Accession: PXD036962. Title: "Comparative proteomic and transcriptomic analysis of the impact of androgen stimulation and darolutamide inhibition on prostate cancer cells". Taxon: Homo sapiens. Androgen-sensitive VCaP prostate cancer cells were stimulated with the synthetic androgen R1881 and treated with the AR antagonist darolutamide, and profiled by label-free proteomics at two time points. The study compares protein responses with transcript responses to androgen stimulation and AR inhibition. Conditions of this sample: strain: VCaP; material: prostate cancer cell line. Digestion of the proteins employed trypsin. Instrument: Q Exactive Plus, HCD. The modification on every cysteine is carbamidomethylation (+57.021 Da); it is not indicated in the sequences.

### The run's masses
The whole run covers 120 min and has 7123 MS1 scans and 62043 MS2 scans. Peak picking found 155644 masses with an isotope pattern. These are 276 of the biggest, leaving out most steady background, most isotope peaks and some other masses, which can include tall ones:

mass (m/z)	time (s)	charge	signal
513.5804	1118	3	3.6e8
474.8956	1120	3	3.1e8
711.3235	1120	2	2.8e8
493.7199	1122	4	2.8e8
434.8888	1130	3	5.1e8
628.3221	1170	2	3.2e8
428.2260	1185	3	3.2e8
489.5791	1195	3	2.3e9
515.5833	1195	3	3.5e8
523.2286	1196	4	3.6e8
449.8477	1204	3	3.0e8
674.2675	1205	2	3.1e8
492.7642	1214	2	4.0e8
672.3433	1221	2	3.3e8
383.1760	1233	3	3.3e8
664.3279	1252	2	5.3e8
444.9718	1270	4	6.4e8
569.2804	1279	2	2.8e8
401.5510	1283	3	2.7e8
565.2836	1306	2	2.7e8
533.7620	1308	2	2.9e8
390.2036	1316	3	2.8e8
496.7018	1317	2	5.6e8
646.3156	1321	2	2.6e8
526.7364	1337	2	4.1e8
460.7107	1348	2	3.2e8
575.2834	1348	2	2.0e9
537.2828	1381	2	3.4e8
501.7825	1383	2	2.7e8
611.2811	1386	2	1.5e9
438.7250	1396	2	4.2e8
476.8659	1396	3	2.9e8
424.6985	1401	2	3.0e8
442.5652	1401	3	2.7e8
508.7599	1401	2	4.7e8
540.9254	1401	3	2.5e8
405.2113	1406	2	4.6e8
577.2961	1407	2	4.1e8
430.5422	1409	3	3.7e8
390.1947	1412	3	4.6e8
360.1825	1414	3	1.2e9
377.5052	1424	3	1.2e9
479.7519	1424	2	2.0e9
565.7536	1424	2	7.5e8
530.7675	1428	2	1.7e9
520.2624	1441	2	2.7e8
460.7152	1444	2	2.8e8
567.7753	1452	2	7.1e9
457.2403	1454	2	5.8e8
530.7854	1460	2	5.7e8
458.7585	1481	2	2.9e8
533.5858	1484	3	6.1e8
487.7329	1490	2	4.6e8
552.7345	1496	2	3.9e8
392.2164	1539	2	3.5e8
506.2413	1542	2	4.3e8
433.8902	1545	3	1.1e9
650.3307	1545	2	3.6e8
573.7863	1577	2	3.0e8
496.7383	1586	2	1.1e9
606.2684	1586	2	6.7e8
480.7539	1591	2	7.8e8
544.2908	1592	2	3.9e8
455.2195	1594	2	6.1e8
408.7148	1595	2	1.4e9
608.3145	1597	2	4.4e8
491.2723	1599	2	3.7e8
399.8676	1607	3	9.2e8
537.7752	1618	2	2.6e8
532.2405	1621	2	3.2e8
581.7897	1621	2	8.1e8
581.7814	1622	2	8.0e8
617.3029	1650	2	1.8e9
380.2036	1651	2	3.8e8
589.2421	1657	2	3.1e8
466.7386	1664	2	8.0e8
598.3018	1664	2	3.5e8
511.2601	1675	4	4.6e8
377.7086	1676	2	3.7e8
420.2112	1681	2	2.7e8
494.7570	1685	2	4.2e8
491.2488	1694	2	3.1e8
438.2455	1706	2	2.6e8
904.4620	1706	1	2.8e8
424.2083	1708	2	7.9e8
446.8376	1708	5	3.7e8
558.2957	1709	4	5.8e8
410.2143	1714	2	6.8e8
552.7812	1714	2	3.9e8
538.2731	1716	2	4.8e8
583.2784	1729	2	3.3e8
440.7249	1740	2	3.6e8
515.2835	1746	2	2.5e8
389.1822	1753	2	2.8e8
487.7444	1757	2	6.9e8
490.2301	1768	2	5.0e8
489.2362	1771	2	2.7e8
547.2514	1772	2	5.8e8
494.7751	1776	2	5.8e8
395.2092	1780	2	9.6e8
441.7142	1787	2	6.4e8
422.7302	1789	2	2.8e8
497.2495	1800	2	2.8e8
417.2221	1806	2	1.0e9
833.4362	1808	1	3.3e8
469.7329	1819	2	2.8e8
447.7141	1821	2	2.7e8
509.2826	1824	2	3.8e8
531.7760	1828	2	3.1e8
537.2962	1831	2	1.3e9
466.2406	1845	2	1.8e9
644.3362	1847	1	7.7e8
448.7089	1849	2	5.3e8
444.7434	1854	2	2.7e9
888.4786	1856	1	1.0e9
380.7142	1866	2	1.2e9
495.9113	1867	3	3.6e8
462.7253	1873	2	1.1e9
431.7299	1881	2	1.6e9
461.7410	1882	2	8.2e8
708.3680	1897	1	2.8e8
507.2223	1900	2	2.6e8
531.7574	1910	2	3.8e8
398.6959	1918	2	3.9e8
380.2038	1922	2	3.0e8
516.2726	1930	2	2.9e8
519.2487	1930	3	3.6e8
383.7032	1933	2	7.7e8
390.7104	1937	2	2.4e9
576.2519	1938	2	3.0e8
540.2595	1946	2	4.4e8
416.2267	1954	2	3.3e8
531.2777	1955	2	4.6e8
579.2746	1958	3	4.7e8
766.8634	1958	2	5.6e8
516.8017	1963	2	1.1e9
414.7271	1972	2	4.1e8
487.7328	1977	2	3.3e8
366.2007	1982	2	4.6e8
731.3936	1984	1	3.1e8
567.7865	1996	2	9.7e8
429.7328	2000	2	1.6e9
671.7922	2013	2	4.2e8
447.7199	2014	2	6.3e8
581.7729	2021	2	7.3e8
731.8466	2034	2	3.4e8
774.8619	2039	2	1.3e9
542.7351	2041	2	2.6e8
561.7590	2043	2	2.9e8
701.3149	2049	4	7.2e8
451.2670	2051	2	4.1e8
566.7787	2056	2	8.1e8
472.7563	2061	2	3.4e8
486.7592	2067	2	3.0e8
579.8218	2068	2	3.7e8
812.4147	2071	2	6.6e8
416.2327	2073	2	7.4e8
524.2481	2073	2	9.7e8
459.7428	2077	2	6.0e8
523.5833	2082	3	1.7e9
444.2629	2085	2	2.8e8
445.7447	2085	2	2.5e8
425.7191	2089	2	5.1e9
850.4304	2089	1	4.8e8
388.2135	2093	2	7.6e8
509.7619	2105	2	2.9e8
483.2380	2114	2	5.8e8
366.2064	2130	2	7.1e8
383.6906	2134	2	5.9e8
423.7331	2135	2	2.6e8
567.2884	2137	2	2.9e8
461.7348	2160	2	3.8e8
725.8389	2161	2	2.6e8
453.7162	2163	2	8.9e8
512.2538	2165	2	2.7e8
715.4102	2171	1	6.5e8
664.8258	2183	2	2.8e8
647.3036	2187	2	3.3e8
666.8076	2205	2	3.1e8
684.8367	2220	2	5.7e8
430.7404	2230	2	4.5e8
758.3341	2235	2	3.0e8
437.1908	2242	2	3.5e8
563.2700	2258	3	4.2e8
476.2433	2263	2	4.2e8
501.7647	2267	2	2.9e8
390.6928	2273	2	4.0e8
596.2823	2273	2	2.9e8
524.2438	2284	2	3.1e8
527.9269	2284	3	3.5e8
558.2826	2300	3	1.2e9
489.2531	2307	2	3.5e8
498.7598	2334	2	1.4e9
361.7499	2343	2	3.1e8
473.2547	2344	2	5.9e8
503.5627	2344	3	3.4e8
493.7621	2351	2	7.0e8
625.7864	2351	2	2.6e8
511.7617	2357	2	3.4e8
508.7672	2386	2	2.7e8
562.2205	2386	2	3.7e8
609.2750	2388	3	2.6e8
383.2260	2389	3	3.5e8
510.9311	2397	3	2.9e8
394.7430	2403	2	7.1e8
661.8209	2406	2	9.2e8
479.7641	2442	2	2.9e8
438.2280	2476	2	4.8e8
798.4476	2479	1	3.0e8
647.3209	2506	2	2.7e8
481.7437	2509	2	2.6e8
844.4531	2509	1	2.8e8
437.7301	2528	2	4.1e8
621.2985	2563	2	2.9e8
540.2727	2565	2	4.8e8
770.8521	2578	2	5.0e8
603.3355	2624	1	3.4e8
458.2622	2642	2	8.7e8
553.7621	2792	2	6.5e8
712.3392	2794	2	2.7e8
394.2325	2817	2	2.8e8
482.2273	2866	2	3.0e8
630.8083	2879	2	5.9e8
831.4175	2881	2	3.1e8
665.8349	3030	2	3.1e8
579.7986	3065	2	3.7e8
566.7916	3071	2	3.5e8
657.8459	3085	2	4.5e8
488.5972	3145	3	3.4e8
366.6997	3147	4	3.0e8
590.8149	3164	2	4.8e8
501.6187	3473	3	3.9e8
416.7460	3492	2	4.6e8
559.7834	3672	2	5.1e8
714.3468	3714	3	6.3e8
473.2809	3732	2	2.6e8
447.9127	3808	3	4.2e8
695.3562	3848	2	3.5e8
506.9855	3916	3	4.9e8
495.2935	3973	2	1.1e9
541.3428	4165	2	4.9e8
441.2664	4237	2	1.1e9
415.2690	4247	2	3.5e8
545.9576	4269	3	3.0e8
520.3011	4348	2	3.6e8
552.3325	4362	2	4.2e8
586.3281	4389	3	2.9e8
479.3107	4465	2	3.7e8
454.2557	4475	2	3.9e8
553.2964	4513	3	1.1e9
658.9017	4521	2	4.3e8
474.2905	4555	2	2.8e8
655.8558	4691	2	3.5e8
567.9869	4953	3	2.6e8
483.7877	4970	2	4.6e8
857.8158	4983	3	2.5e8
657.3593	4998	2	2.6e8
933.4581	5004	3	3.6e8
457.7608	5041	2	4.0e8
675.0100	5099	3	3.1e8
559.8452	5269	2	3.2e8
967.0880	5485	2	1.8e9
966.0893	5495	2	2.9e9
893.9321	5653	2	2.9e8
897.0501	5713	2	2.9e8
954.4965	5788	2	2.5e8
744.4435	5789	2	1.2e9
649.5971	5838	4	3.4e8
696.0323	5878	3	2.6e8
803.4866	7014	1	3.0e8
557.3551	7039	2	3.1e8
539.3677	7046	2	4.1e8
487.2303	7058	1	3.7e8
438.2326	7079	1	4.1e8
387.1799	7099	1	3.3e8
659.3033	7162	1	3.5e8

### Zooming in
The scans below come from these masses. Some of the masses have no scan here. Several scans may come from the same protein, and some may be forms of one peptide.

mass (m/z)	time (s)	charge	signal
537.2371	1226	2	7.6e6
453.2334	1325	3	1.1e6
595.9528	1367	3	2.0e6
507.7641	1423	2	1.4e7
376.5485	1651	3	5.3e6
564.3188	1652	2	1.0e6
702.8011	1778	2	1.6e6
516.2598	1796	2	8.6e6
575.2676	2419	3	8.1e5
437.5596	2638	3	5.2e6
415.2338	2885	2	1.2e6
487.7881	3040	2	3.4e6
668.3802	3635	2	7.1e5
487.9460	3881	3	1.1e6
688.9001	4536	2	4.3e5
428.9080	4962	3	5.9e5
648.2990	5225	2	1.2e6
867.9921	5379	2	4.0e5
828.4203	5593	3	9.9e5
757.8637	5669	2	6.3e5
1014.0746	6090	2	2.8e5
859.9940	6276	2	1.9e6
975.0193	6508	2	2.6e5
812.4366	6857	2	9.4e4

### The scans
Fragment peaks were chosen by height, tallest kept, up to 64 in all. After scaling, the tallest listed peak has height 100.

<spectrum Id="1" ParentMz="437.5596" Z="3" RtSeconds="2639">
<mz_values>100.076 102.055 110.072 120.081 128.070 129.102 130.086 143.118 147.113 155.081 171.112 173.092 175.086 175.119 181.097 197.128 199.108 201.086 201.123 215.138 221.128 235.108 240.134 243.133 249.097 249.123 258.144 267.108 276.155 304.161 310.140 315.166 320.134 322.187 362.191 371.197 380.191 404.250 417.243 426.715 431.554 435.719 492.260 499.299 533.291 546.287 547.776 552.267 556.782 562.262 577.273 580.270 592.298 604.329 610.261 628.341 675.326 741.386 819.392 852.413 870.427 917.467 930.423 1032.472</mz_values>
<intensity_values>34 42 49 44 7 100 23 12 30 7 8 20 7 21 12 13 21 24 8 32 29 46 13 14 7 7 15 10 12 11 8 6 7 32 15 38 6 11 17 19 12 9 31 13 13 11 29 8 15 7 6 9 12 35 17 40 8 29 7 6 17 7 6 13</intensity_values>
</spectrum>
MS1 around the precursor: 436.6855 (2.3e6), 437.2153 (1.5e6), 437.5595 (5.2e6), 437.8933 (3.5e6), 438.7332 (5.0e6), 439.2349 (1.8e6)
Peaks accounted for: y1 at 147.113; y2 at 276.155; y3 at 404.250; y4 at 533.291; y5 at 604.329; y6 at 741.386; y6(2+) at 371.197; y7 at 870.427; y7(2+) at 435.719; y8(2+) at 492.260; y9(2+) at 556.782; y10(2+) at 592.298; b1 at 128.070; b2 at 199.108; y1-H2O at 129.102; y1-NH3 at 130.086; y2-H2O at 258.144; y6-H2O(2+) at 362.191; y7-H2O at 852.413; y7-H2O(2+) at 426.715; y9-H2O(2+) at 547.776; b2-H2O at 181.097; b3-H2O at 310.140; b5-H2O at 552.267; a1 at 100.076; a2 at 171.112; parent-H2O(3+) at 431.554; int AE-CO at 173.092; int AE at 201.086; int EI-CO at 215.138; int EI at 243.133; int EH-H2O at 249.097; int EH at 267.108; int IEH at 380.191; immonium E at 102.055; immonium H at 110.072
Likeliest peptide: (+27.99)-VAEIEHAEKEK
Confidence: 75%
From: T-complex protein 1 subunit beta (CCT2, P78371), if the peptide is right

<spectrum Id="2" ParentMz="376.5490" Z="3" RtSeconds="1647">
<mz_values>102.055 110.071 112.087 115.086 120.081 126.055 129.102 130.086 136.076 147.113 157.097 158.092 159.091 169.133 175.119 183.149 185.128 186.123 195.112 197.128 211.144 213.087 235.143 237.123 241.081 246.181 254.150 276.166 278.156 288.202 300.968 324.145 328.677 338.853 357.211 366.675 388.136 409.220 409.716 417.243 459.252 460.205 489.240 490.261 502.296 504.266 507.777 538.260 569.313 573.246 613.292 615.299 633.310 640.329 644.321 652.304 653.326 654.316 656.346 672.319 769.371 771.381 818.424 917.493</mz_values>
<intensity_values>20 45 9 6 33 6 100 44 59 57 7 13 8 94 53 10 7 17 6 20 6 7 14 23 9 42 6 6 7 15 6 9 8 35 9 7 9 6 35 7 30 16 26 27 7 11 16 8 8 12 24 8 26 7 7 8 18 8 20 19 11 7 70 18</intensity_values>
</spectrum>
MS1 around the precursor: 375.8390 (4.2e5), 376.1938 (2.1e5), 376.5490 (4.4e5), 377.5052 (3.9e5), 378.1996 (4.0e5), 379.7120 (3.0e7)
Peaks accounted for: y1 at 147.113; y2 at 246.181; y4 at 504.266; y5 at 633.310; y7 at 818.424; y7(2+) at 409.716; y8 at 917.493; y8(2+) at 459.252; y9(2+) at 507.777; y9(3+) at 338.853; b2 at 211.144; y1-H2O at 129.102; y1-NH3 at 130.086; y3-H2O at 357.211; y5-H2O at 615.299; a2 at 183.149; int PVG at 254.150; int EEE at 388.136; int PVGKEE at 640.329; immonium E at 102.055
Likeliest peptide: LPVGKEEEVK
Confidence: 99%
From: Glutathione-specific gamma-glutamylcyclotransferase 2 (CHAC2, Q8WUX2)

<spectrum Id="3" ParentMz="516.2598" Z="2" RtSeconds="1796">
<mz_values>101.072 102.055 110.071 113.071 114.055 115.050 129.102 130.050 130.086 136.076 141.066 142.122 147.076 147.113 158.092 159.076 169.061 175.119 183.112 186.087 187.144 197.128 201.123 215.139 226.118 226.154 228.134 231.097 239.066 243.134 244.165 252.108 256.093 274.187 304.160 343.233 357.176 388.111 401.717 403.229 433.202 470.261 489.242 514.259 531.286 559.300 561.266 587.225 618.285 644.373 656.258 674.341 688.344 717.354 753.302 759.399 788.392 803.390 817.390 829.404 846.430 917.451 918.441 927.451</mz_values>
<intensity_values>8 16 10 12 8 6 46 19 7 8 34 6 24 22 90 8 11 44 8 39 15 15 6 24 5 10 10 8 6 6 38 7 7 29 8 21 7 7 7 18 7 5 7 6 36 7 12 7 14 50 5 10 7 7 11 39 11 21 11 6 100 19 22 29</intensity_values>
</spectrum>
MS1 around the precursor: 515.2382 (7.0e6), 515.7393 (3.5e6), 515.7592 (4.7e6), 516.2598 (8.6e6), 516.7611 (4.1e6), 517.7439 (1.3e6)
Peaks accounted for: y1 at 175.119; y2 at 274.187; y3 at 403.229; y4 at 531.286; y5 at 644.373; y6 at 759.399; y7 at 846.430; b2 at 186.087; y4-NH3 at 514.259; y7-NH3 at 829.404; b2-NH3 at 169.061; b3-NH3 at 256.093; a2 at 158.092; int AS-H2O at 141.066; int AS at 159.076; int DLQ at 357.176; int LQEV at 470.261; immonium Q at 101.072; immonium E at 102.055
Likeliest peptide: NASDLQEVR
Confidence: 99%
From: Zinc finger ZZ-type and EF-hand domain-containing protein 1 (ZZEF1, O43149)

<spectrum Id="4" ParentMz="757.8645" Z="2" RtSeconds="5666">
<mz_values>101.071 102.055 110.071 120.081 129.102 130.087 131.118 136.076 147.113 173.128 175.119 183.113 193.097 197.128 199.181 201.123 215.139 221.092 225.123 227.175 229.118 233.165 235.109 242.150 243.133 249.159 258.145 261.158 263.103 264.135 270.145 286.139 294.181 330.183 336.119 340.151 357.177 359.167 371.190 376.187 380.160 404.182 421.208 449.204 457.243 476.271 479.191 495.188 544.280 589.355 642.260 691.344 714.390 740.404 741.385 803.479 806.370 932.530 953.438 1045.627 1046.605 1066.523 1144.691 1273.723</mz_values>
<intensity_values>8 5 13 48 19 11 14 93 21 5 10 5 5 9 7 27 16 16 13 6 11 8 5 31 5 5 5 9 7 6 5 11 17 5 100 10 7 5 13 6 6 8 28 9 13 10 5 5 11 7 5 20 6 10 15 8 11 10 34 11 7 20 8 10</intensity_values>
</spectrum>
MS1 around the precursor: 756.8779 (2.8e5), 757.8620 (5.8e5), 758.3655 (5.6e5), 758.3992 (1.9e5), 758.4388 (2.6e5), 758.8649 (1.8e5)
Peaks accounted for: y1 at 147.113; y2 at 294.181; y3 at 457.243; y4 at 544.280; y5 at 691.344; y6 at 806.370; y7 at 953.438; y8 at 1066.523; b2 at 221.092; b3 at 336.119; b4 at 449.204; y1-H2O at 129.102; y1-NH3 at 130.087; a2 at 193.097; a4 at 421.208; int II-CO at 199.181; int DI-CO at 201.123; int II at 227.175; int DI at 229.118; int IF-CO at 233.165; int FS at 235.109; int IF at 261.158; int FD at 263.103; int GDI at 286.139; int IFD at 376.187; immonium F at 120.081; immonium Y at 136.076
Likeliest peptide: YGDIIFDFSYFK
Confidence: 99%
From: WASH complex subunit 5 (WASHC5, Q12768)
Likely interfering peptide: LQEVIETLLSLEK [z=2] - b2 at 242.150; b3 at 371.190; y4 at 476.271; y5 at 589.355; y8 at 932.530; y11 at 1273.723

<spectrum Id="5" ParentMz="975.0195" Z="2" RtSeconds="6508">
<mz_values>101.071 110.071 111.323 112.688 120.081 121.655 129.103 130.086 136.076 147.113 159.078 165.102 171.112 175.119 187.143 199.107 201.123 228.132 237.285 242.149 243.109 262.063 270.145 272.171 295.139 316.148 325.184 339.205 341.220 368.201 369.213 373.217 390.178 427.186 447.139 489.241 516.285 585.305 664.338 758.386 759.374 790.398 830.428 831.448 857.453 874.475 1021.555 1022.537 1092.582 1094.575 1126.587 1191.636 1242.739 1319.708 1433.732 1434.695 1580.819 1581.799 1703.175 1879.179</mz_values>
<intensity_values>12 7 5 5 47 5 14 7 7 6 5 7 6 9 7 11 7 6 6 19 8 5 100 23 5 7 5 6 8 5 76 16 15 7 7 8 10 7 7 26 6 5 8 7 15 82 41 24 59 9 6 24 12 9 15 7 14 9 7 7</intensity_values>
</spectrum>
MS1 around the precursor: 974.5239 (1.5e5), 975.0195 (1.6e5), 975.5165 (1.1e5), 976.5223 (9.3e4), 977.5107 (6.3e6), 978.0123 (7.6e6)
Peaks accounted for: y1 at 175.119; y2 at 272.171; y3 at 373.217; y5 at 664.338; y7 at 874.475; y8 at 1021.555; y9 at 1092.582; y11 at 1319.708; y13 at 1580.819; b2 at 199.107; b3 at 270.145; b4 at 369.213; b5 at 516.285; b7 at 758.386; b8 at 857.453; y14-H2O(2+) at 831.448; a2 at 171.112; a3 at 242.149; a4 at 341.220; int QV at 228.132; int NQ at 243.109; int PLQ at 339.205; int FNQ at 390.178; int VFNQ at 489.241; immonium Q at 101.071; immonium F at 120.081; immonium Y at 136.076
Likeliest peptide: (+27.99)-LGAVFNQVAFPLQYTPR
Confidence: 85%
From: Splicing factor 3B subunit 3 (SF3B3, Q15393)

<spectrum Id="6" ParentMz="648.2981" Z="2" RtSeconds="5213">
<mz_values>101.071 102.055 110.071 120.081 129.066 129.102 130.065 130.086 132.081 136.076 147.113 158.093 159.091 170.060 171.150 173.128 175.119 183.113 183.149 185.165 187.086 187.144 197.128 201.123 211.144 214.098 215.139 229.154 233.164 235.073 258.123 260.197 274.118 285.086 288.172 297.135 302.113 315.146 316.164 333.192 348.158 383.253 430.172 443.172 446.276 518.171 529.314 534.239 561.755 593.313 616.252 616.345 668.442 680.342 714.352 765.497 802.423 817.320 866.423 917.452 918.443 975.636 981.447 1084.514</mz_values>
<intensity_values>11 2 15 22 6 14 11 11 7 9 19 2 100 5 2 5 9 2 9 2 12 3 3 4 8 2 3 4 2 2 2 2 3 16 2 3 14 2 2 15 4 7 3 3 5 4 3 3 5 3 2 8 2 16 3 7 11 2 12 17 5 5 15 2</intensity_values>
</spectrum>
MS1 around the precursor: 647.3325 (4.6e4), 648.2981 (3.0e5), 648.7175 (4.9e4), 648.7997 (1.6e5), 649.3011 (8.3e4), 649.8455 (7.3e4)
Peaks accounted for: y1 at 147.113; y2 at 333.192; y3 at 446.276; y4 at 593.313; y5 at 680.342; y6 at 866.423; y7 at 981.447; b2 at 129.066; b3 at 315.146; b4 at 430.172; b5 at 616.252; y1-H2O at 129.102; y1-NH3 at 130.086; y2-NH3 at 316.164; y4-CH4SO at 529.314; y5-CH4SO at 616.345; y6-CH4SO at 802.423; y7-CH4SO at 917.452; b3-H2O at 297.135; a2 at 101.071; int SM(+15.99) at 235.073; int AW at 258.123; int WS at 274.118; int WD at 302.113; int SM(+15.99)L at 348.158; int WSM(+15.99)L at 534.239; immonium W at 159.091
Likeliest peptide: GAWDWSM(+15.99)LWK
Confidence: 99%
From: N-acetylgalactosaminyltransferase 7 (GALNT7, Q86SF2)

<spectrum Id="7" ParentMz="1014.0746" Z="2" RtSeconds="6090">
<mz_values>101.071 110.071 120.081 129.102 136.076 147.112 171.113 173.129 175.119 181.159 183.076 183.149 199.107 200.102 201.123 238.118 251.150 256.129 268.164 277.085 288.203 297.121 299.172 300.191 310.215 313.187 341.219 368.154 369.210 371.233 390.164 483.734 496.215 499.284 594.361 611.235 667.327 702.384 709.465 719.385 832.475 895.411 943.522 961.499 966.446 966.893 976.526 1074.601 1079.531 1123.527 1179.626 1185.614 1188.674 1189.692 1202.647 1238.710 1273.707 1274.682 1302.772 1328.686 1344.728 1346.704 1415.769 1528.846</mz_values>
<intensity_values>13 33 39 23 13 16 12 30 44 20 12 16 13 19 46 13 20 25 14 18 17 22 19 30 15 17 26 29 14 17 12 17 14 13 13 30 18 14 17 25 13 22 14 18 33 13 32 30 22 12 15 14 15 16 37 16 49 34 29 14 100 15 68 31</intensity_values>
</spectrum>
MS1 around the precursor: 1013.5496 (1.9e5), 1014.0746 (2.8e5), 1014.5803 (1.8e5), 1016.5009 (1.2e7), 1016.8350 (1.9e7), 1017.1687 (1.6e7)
Peaks accounted for: y1 at 175.119; y2 at 288.203; y6 at 719.385; y7 at 832.475; y8 at 961.499; y9 at 1074.601; y10 at 1202.647; y11 at 1273.707; y12 at 1344.728; y13 at 1415.769; y14 at 1528.846; b2 at 201.123; b3 at 300.191; b4 at 371.233; b5 at 499.284; y10-NH3 at 1185.614; b6-H2O at 594.361; a2 at 173.129; int VA at 171.113; int AQ at 200.102; int VAQ at 299.172; int AQL at 313.187; immonium Q at 101.071
Likeliest peptide: SLVAQLAAAQLELQMTALR
Confidence: 99%
From: E3 ubiquitin-protein ligase PDZRN3 (PDZRN3, Q9UPQ7)

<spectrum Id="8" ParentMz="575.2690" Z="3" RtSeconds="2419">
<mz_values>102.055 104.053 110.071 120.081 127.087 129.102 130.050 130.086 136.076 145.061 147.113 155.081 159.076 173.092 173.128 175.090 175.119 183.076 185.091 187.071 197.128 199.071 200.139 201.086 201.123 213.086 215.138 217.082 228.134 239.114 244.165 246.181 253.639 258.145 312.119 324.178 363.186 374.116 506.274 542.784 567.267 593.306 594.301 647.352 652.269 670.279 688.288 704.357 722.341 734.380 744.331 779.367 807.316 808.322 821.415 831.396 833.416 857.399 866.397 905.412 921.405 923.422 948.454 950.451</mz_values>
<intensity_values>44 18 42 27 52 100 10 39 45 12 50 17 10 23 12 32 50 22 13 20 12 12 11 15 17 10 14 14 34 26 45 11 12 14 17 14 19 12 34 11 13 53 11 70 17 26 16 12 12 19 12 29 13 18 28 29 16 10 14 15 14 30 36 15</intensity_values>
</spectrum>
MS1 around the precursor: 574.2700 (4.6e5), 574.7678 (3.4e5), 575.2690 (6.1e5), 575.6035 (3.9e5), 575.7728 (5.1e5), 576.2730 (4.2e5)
Peaks accounted for: y1 at 175.119; y4 at 506.274; y4(2+) at 253.639; y5 at 593.306; y6 at 722.341; y7 at 779.367; y8 at 866.397; y9 at 923.422; b2 at 239.114; b7 at 688.288; y9-H2O at 905.412; b7-H2O at 670.279; int SLG at 258.145; immonium E at 102.055; immonium H at 110.071; immonium F at 120.081
Likeliest peptide: THSTSSSLGSGESPFSR
Confidence: 99%
From: Protein NDRG3 (NDRG3, Q9UGV2)

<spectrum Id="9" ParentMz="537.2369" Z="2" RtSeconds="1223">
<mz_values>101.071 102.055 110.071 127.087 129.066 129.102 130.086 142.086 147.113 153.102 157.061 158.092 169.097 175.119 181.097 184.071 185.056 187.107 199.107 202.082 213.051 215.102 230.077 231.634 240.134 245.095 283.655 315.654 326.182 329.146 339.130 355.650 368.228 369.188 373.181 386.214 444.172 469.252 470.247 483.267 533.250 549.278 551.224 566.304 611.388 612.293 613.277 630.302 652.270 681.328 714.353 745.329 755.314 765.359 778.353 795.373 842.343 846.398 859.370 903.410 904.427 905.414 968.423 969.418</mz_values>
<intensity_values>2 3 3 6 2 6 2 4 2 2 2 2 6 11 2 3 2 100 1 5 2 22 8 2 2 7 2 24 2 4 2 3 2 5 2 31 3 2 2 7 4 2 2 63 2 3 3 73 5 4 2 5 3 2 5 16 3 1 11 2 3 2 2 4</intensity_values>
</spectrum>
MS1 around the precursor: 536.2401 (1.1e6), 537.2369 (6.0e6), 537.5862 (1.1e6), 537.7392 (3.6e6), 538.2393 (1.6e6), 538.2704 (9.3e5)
Peaks accounted for: y1 at 175.119; y3 at 386.214; y4 at 533.250; y5 at 630.302; y5(2+) at 315.654; y6 at 745.329; y7 at 859.370; b2 at 215.102; b3 at 329.146; b4 at 444.172; y1-NH3 at 158.092; y3-NH3 at 369.188; y4-CH4SO at 469.252; y5-CH4SO at 566.304; y5-NH3 at 613.277; y5-CH4SO(2+) at 283.655; y6-CH4SO at 681.328; y7-CH4SO at 795.373; y7-NH3 at 842.343; a2 at 187.107; int ND-CO at 202.082; int ND at 230.077; int PM(+15.99) at 245.095
Likeliest peptide: DVNDPM(+15.99)PNR
Confidence: 99%
From: N-acetylgalactosaminyltransferase 7 (GALNT7, Q86SF2)

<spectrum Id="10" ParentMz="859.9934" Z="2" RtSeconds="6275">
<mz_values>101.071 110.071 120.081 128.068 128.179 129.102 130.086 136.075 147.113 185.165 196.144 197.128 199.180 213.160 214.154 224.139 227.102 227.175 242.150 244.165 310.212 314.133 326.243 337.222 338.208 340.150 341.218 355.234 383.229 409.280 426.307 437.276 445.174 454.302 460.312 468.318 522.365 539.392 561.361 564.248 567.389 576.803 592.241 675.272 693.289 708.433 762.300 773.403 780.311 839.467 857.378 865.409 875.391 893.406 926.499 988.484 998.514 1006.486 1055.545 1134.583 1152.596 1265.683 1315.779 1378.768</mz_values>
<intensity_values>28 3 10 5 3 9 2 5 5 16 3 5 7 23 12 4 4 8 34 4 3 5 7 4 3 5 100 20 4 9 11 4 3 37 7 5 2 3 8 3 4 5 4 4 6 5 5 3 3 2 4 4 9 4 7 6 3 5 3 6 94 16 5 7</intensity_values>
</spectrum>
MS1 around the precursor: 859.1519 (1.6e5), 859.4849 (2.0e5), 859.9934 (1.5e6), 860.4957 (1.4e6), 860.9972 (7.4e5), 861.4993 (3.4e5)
Peaks accounted for: y1 at 147.113; y4 at 460.312; y5 at 561.361; y6 at 708.433; y7 at 839.467; y8 at 926.499; y9 at 1055.545; y10 at 1152.596; y10(2+) at 576.803; y11 at 1265.683; y12 at 1378.768; b2 at 213.160; b3 at 341.218; b4 at 454.302; b5 at 567.389; y1-H2O at 129.102; y1-NH3 at 130.086; y10-H2O at 1134.583; b4-NH3 at 437.276; a2 at 185.165; a4 at 426.307; a5 at 539.392; int II-CO at 199.180; int LQ-CO at 214.154; int PE at 227.102; int II at 227.175; int LQ at 242.150; int PES at 314.133; int LQI at 355.234; int PESM at 445.174; int LQII at 468.318; int PESMF at 592.241; int PESMFT at 693.289; immonium Q at 101.071; immonium F at 120.081
Likeliest peptide: VLQIIPESMFTSLLK
Confidence: 99%
From: WASH complex subunit 5 (WASHC5, Q12768)

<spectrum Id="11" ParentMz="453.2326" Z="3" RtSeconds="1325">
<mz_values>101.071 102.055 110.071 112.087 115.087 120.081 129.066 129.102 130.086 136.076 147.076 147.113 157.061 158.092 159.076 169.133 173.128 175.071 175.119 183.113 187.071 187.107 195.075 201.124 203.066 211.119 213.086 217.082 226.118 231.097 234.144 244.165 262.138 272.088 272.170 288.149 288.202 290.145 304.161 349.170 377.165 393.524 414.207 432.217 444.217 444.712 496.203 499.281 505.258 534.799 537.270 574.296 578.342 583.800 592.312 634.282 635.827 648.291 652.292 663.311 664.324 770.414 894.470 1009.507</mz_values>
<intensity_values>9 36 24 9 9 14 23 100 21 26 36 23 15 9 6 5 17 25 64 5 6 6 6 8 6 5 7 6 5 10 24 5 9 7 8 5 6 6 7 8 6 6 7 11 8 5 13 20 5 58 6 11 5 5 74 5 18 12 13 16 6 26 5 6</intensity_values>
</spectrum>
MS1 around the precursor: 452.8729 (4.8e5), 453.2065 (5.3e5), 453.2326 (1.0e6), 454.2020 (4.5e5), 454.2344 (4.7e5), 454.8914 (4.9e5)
Peaks accounted for: y1 at 175.119; y2 at 290.145; y5 at 574.296; y7 at 770.414; y9(2+) at 499.281; y10(2+) at 534.799; y11(2+) at 592.312; y12(2+) at 635.827; b2 at 175.071; y1-NH3 at 158.092; y11-NH3(2+) at 583.800; b2-H2O at 157.061; b3-H2O at 272.088; a2 at 147.076; int DAAR at 414.207; immonium Q at 101.071; immonium R-NH3 at 112.087
Likeliest peptide: SSDAARPVGQVDR
Confidence: 99%
From: KICSTOR complex protein SZT2 (SZT2, Q5T011)

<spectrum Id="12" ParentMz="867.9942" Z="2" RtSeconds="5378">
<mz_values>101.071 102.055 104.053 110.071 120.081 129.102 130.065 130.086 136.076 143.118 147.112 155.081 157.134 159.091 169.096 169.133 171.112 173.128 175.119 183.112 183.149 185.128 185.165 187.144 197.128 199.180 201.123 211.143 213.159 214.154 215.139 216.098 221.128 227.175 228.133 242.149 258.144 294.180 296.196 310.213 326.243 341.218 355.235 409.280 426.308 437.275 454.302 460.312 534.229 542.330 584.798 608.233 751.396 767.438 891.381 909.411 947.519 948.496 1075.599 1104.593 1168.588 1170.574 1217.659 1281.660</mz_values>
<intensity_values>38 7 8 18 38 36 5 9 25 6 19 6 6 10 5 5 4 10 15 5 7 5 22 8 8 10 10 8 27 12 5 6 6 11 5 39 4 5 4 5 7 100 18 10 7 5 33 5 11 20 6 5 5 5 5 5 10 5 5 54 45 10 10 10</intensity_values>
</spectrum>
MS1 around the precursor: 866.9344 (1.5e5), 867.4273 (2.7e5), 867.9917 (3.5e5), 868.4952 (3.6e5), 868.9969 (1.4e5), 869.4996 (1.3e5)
Relative to scan 10, the neutral mass is about 16.00 Da heavier. The peaks in common include scan 10's b2, b3, b4, y1 and y4. Moved by the same mass, divided by the ion's charge: scan 10's y10 to 1168.588, y10(2+) to 584.798.
Peaks accounted for: y1 at 147.112; y4 at 460.312; y10 at 1168.588; y10(2+) at 584.798; b2 at 213.159; b3 at 341.218; b4 at 454.302; y1-H2O at 129.102; y1-NH3 at 130.086; y10-CH4SO at 1104.593; b4-NH3 at 437.275; a2 at 185.165; a4 at 426.308; int LQI at 355.235; int PESM(+15.99)F at 608.233; immonium Q at 101.071; immonium E at 102.055; immonium M at 104.053; immonium F at 120.081
Likeliest peptide: VLQIIPESM(+15.99)FTSLLK
Confidence: 90%
From: WASH complex subunit 5 (WASHC5, Q12768)

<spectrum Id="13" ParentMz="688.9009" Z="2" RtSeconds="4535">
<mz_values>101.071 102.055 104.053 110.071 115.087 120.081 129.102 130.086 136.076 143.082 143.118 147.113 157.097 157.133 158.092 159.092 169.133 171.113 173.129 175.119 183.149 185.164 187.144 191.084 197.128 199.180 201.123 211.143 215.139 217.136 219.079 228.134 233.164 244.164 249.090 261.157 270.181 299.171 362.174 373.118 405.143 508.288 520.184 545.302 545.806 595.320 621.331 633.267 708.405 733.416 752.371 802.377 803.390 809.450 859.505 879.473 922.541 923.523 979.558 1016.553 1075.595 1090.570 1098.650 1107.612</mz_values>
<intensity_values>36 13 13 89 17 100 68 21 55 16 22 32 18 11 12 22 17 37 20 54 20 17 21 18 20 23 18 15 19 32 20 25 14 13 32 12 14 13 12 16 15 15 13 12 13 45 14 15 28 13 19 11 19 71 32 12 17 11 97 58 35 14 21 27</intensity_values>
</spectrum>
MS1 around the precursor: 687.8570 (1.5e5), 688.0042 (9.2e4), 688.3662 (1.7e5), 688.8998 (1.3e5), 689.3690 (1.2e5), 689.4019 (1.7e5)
Peaks accounted for: y1 at 175.119; y4 at 508.288; y5 at 595.320; y6 at 708.405; y7 at 809.450; y8 at 922.541; y9 at 979.558; y10 at 1107.612; b2 at 171.113; b3 at 270.181; y1-NH3 at 158.092; y10-H2O(2+) at 545.302; a2 at 143.118; int QGL at 299.171; immonium Q at 101.071; immonium Y at 136.076; y10-H2O(2+) M+1 at 545.806
Likeliest peptide: LGVQGLTISGYLR
Confidence: 99%
From: Zinc finger ZZ-type and EF-hand domain-containing protein 1 (ZZEF1, O43149)

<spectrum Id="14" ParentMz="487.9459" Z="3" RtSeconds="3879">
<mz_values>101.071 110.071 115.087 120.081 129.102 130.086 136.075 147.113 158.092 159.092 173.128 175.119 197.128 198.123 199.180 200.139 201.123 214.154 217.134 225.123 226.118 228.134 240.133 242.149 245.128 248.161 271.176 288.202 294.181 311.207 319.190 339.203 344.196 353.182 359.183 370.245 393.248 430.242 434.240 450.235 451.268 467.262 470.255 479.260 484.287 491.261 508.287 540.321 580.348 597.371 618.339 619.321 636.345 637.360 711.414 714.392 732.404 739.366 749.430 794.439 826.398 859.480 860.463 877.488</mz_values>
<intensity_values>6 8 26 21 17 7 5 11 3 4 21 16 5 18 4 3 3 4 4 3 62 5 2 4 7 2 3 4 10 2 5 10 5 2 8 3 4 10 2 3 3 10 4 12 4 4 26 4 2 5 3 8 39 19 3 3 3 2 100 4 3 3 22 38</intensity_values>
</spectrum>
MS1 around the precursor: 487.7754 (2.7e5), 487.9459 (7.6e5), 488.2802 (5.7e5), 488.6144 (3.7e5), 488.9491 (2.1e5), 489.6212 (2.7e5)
Peaks accounted for: y1 at 147.113; y2 at 294.181; y3 at 393.248; y3(2+) at 197.128; y4 at 540.321; y5(2+) at 319.190; b3 at 370.245; b4 at 484.287; b5 at 597.371; b6 at 711.414; y1-H2O at 129.102; y1-NH3 at 130.086; b2-NH3 at 240.133; b2-H2O(2+) at 120.081; b4-NH3 at 467.262; b5-NH3 at 580.348; immonium Q at 101.071
Likeliest peptide: KQININNPFVFK
Confidence: 99%
From: Cleavage and polyadenylation specificity factor subunit 3 (CPSF3, Q9UKF6)

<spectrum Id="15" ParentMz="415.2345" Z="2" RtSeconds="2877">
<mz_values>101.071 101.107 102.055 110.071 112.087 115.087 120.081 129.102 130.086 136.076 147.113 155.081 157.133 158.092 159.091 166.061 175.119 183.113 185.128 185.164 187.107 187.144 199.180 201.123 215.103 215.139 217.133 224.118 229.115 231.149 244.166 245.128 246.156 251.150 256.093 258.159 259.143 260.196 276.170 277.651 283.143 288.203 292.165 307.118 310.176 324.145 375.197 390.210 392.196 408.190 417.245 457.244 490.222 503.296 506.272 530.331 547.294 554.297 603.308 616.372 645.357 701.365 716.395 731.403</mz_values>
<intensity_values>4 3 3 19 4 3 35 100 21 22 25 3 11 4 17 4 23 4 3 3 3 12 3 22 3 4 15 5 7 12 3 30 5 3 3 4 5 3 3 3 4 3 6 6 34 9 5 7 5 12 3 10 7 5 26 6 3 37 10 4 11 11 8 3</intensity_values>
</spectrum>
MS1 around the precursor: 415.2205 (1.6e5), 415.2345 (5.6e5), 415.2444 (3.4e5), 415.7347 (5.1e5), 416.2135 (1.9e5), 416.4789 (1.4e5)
Peaks accounted for: y1 at 147.113; y2 at 244.166; y5 at 547.294; y7 at 701.365; y1-H2O at 129.102; y1-NH3 at 130.086; b4-NH3(2+) at 183.113; a1 at 101.107
Likeliest peptide: KGPVGM(+15.99)PK
Confidence: 90%
From: WAP, Kazal, immunoglobulin, Kunitz and NTR domain-containing protein 2 (WFIKKN2, Q8TEU8)

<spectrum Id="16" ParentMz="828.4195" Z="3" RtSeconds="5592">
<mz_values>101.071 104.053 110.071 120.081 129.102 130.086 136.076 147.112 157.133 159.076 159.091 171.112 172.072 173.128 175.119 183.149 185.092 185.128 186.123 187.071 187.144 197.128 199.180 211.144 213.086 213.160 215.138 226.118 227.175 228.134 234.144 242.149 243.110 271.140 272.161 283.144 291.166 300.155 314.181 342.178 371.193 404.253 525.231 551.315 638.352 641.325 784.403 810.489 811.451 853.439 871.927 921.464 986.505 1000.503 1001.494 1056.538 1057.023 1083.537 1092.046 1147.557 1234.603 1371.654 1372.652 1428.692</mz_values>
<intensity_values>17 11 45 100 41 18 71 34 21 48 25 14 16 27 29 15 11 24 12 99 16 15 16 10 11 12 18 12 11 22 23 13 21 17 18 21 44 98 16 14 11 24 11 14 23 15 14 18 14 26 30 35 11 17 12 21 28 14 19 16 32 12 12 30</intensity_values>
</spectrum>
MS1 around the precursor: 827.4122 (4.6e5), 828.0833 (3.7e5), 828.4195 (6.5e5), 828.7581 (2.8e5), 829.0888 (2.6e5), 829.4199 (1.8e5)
Peaks accounted for: y1 at 147.112; y2 at 234.144; y3 at 291.166; y4 at 404.253; y5 at 551.315; y6 at 638.352; y8 at 853.439; y9 at 1000.503; y11 at 1234.603; y12 at 1371.654; y13 at 1428.692; y16(2+) at 871.927; y17(2+) at 921.464; y20(2+) at 1056.538; y21(2+) at 1092.046; b2 at 187.071; b3 at 300.155; b4 at 371.193; b7 at 641.325; y1-H2O at 129.102; y1-NH3 at 130.086; y21-NH3(2+) at 1083.537; b6-NH3 at 525.231; a2 at 159.076; a3 at 272.161; int AL-CO at 157.133; int LG at 171.112; int GN at 172.072; int AL at 185.128; int NL at 228.134; int LAG at 242.149; int AGN at 243.110; int GNV at 271.140; int AGNV at 342.178; immonium Q at 101.071; immonium H at 110.071; immonium F at 120.081; y12 M+1 at 1372.652
Likeliest peptide: DALAGNVVSNLGHSFFSQSFLGSK selected as M+1
Confidence: 99%
From: Zinc finger FYVE domain-containing protein 9 (ZFYVE9, O95405)

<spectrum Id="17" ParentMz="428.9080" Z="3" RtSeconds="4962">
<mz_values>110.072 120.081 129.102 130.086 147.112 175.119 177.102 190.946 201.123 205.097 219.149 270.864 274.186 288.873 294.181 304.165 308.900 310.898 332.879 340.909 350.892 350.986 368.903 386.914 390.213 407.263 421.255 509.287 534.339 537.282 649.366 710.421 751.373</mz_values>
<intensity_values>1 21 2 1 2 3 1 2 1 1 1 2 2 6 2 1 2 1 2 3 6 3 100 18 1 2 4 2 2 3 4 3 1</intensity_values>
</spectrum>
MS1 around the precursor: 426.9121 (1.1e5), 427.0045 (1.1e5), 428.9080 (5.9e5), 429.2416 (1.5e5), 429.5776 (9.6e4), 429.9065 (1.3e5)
Peaks accounted for: y1 at 175.119; y2 at 274.186; y3 at 421.255; y4 at 534.339; y5 at 649.366; b4 at 390.213; b5 at 537.282; b7 at 751.373; a5 at 509.287; immonium F at 120.081
Likeliest peptide: KGGFFVDLFVR
Confidence: 99%
From: N-alpha-acetyltransferase 20 (NAA20, P61599)

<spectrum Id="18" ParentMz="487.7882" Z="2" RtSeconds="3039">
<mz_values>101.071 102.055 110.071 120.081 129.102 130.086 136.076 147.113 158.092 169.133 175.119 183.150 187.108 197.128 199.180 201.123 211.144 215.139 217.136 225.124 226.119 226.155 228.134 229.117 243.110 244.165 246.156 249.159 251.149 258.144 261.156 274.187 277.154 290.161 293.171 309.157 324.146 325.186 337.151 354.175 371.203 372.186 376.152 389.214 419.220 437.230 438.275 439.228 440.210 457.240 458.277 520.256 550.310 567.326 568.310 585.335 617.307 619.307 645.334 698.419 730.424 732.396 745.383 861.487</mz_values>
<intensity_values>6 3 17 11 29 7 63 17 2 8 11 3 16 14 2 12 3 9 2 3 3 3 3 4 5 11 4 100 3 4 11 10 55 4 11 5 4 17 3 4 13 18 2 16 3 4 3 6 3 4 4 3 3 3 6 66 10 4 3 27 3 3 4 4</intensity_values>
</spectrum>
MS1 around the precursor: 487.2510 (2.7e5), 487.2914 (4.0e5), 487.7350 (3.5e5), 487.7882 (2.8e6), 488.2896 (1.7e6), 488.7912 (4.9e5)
Peaks accounted for: y1 at 147.113; y2 at 261.156; y3 at 389.214; y5 at 585.335; y5(2+) at 293.171; y6 at 698.419; y7 at 861.487; b2 at 277.154; y1-H2O at 129.102; y1-NH3 at 130.086; y3-H2O at 371.203; y3-NH3 at 372.186; y5-NH3 at 568.310; a2 at 249.159; int PV-CO at 169.133; int LP-CO at 183.150; int PV at 197.128; int LP at 211.144; int VQ at 228.134; int QN at 243.110; int PVQ at 325.186; int PVQN at 439.228; immonium Q at 101.071; immonium Y at 136.076
Likeliest peptide: LYLPVQNK
Confidence: 99%
From: Cilia- and flagella-associated protein 20 (CFAP20, Q9Y6A4)

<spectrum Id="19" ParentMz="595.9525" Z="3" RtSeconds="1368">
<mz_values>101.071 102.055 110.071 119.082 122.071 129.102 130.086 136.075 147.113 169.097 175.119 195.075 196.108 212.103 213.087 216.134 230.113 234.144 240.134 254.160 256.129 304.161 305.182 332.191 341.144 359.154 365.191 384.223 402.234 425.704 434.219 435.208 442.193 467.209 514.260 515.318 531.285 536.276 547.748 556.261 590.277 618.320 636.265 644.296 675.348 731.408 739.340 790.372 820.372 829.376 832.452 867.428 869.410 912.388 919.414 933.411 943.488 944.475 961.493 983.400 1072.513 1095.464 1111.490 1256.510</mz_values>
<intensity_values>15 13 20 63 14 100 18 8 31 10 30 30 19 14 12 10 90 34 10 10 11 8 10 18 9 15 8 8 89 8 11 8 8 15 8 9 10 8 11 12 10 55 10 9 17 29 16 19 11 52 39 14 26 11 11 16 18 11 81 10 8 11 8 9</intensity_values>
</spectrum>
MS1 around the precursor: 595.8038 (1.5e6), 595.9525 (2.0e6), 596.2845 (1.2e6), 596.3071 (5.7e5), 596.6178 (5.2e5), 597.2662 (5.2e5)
Peaks accounted for: y1 at 147.113; y2 at 234.144; y3 at 305.182; y4 at 402.234; y5 at 515.318; y6 at 675.348; y7 at 790.372; y8 at 919.414; y15(2+) at 829.376; b8 at 867.428; b8(2+) at 434.219; b10 at 1111.490; b11(2+) at 636.265; b15(2+) at 820.372; y1-H2O at 129.102; y1-NH3 at 130.086; y2-H2O at 216.134; y4-H2O at 384.223; b8-NH3(2+) at 425.704; parent-NH3(3+) at 590.277; int PAS at 256.129; immonium E at 102.055
Likeliest peptide: KPRPSEGDEDCLPASK
Confidence: 99%
From: Ribonuclease P protein subunit p30 (RPP30, P78346)
Likely interfering peptide: TQETLSQAGQK [z=2] - b2 at 230.113; y3 at 332.191; b3 at 359.154; y5 at 531.285; y6 at 618.320; y7 at 731.408; y8 at 832.452; y9 at 961.493

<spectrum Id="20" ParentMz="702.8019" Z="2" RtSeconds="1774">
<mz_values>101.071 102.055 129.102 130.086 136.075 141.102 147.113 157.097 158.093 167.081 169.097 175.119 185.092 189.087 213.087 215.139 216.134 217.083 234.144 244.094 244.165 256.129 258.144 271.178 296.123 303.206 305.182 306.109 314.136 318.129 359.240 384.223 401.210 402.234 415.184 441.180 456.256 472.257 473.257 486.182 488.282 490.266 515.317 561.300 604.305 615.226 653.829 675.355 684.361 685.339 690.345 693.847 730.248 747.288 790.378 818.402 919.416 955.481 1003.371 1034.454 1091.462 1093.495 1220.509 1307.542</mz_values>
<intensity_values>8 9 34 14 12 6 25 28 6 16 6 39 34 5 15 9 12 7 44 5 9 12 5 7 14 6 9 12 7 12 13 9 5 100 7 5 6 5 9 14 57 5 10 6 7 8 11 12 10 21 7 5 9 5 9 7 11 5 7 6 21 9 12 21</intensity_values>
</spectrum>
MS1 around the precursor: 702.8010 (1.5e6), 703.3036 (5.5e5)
Compared with scan 19, the neutral mass is about 381.25 Da lighter. Recurring here: that scan's y1, y2, y3, y4, y5, y6, y7 and y8. Moved by the same mass: scan 19's b8 to 486.182 (b5 here), b10 to 730.248 (b7 here).
Peaks accounted for: y1 at 147.113; y2 at 234.144; y3 at 305.182; y4 at 402.234; y5 at 515.317; y6 at 675.355; y7 at 790.378; y8 at 919.416; y9 at 1034.454; y10 at 1091.462; y11 at 1220.509; y12 at 1307.542; b2 at 185.092; b3 at 314.136; b5 at 486.182; b6 at 615.226; b7 at 730.248; b9 at 1003.371; y1-H2O at 129.102; y1-NH3 at 130.086; y2-H2O at 216.134; y4-H2O at 384.223; b2-H2O at 167.081; b3-H2O at 296.123; a2 at 157.097; int PA-CO at 141.102; int PA at 169.097; int SE-CO at 189.087; int SE at 217.083; int PAS at 256.129; immonium E at 102.055
Likeliest peptide: PSEGDEDCLPASK
Confidence: 99%
From: Ribonuclease P protein subunit p30 (RPP30, P78346)

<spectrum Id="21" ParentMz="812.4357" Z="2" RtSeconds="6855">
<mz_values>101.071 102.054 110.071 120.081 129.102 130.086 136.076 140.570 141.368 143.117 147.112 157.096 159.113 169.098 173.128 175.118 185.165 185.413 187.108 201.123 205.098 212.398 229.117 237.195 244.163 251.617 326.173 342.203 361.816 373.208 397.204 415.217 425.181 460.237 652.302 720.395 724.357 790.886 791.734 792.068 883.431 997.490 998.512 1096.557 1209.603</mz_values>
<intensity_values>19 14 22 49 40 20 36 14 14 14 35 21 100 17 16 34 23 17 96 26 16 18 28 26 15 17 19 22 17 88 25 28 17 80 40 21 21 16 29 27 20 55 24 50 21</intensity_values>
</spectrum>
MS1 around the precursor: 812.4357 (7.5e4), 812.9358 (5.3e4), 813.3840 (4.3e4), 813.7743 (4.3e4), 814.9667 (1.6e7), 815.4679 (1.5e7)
Peaks accounted for: y1 at 147.112; y3 at 373.208; y4 at 460.237; y6 at 720.395; y8 at 997.490; y9 at 1096.557; b2 at 187.108; b4 at 415.217; y1-H2O at 129.102; y1-NH3 at 130.086; b2-H2O at 169.098; b4-H2O at 397.204; a2 at 159.113; int LS-CO at 173.128; int LS at 201.123; int LD at 229.117; int LDL at 342.203; int NYF at 425.181; immonium E at 102.054; immonium F at 120.081; immonium Y at 136.076
Likeliest peptide: SVLDLVNYFLSPEK
Confidence: 99%
From: Ubiquitin carboxyl-terminal hydrolase 35 (USP35, Q9P2H5)

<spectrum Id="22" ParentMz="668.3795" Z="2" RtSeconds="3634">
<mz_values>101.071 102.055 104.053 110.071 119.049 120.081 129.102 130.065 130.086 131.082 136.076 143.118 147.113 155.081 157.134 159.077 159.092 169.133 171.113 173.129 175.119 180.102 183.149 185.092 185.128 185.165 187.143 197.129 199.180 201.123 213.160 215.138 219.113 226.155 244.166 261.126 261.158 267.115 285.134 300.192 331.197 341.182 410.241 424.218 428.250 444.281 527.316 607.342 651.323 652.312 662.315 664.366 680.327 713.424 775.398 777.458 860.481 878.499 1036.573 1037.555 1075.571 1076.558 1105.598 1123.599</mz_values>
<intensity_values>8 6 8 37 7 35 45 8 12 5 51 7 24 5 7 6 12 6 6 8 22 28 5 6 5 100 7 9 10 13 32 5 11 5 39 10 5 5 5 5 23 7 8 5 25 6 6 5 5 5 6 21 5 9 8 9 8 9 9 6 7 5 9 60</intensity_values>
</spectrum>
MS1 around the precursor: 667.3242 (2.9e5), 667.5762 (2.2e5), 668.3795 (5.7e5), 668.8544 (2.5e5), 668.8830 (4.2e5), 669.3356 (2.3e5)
Peaks accounted for: y1 at 147.113; y2 at 244.166; y3 at 331.197; y4 at 444.281; y5 at 607.342; y6 at 664.366; y7 at 777.458; y8 at 878.499; y10 at 1036.573; y11 at 1123.599; b2 at 213.160; b3 at 300.192; y1-H2O at 129.102; y1-NH3 at 130.086; y2-H2O at 226.155; y8-H2O at 860.481; y11-H2O at 1105.598; a2 at 185.165; int GT-CO at 131.082; int LG-CO at 143.118; int GT at 159.077; int LG at 171.113; int IS-CO at 173.129; int SP at 185.092; int TL-CO at 187.143; int TL-H2O at 197.129; int IS at 201.123; int TL at 215.138; immonium Y at 136.076
Likeliest peptide: VISGTTLGYLSPK
Confidence: 99%
From: Double-stranded RNA-binding protein Staufen homolog 2 (STAU2, Q9NUL3)

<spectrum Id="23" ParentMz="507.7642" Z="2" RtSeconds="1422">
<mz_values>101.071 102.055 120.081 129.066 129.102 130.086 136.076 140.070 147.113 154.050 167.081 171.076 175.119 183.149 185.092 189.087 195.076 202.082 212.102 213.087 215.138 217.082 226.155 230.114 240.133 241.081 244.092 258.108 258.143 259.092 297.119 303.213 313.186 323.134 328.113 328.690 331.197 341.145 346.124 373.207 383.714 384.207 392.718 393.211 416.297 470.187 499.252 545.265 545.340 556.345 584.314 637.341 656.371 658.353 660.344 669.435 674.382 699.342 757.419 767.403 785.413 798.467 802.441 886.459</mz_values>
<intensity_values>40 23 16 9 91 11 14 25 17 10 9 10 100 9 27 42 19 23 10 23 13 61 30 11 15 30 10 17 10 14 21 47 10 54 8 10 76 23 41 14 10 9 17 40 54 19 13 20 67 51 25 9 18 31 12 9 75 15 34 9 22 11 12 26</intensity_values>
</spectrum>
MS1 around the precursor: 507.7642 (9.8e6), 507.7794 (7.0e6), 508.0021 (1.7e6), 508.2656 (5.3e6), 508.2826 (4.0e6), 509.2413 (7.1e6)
Peaks accounted for: y1 at 175.119; y2 at 303.213; y3 at 416.297; y4 at 545.340; y5 at 674.382; y6 at 802.441; b2 at 213.087; b3 at 341.145; b4 at 470.187; y5-H2O at 656.371; y5-H2O(2+) at 328.690; y6-NH3 at 785.413; y6-H2O(2+) at 392.718; y6-NH3(2+) at 393.211; y7-NH3 at 886.459; b2-H2O at 195.076; b3-H2O at 323.134; a2 at 185.092; parent-NH3(2+) at 499.252; int TQ-H2O at 212.102; int TQ at 230.114; int EE-H2O at 241.081; int QE at 258.108; int EE at 259.092; immonium Q at 101.071; immonium E at 102.055
Likeliest peptide: (-17.03)-QTQEEIKR
Confidence: 99%
From: Oxysterol-binding protein-related protein 8 (OSBPL8, Q9BZF1)

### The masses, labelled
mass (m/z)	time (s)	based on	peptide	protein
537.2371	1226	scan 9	DVNDPM(+15.99)PNR	GALNT7
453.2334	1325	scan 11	SSDAARPVGQVDR	SZT2
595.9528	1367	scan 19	KPRPSEGDEDCLPASK	RPP30
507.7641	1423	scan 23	(-17.03)-QTQEEIKR	OSBPL8
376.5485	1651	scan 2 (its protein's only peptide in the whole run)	LPVGKEEEVK	CHAC2 (rests on one peptide)
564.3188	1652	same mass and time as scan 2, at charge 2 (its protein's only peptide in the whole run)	LPVGKEEEVK	CHAC2 (rests on one peptide)
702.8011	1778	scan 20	PSEGDEDCLPASK	RPP30
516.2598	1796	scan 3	NASDLQEVR	ZZEF1
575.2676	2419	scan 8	THSTSSSLGSGESPFSR	NDRG3
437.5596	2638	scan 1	(+27.99)-VAEIEHAEKEK (uncertain)	CCT2, if the peptide is right
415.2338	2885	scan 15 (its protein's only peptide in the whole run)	KGPVGM(+15.99)PK	WFIKKN2 (rests on one peptide)
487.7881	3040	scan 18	LYLPVQNK	CFAP20
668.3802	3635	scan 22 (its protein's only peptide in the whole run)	VISGTTLGYLSPK	STAU2 (rests on one peptide)
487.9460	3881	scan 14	KQININNPFVFK	CPSF3
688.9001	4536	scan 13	LGVQGLTISGYLR	ZZEF1
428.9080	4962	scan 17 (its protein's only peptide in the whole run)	KGGFFVDLFVR	NAA20 (rests on one peptide)
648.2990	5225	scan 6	GAWDWSM(+15.99)LWK	GALNT7
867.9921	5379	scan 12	VLQIIPESM(+15.99)FTSLLK	WASHC5
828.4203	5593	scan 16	DALAGNVVSNLGHSFFSQSFLGSK selected as M+1	ZFYVE9
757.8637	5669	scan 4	YGDIIFDFSYFK	WASHC5
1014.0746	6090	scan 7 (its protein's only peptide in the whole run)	SLVAQLAAAQLELQMTALR	PDZRN3 (rests on one peptide)
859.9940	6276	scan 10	VLQIIPESMFTSLLK	WASHC5
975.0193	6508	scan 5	(+27.99)-LGAVFNQVAFPLQYTPR	SF3B3
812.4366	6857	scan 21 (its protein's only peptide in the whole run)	SVLDLVNYFLSPEK	USP35 (rests on one peptide)

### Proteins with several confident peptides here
- Scans 3 and 13: 2 peptides of Zinc finger ZZ-type and EF-hand domain-containing protein 1 (ZZEF1, O43149). These scans cover residues 324-332 and 692-704 of its 2961 residues.
- Scans 4, 10 and 12: 2 peptides of WASH complex subunit 5 (WASHC5, Q12768). These scans cover residues 51-62 and 626-640 of its 1159 residues.
- Scans 6 and 9: 2 peptides of N-acetylgalactosaminyltransferase 7 (GALNT7, Q86SF2). These scans cover residues 46-54 and 354-363 of its 657 residues.
- Scans 19 and 20: 2 peptides of Ribonuclease P protein subunit p30 (RPP30, P78346). These scans cover residues 247-262 of its 268 residues.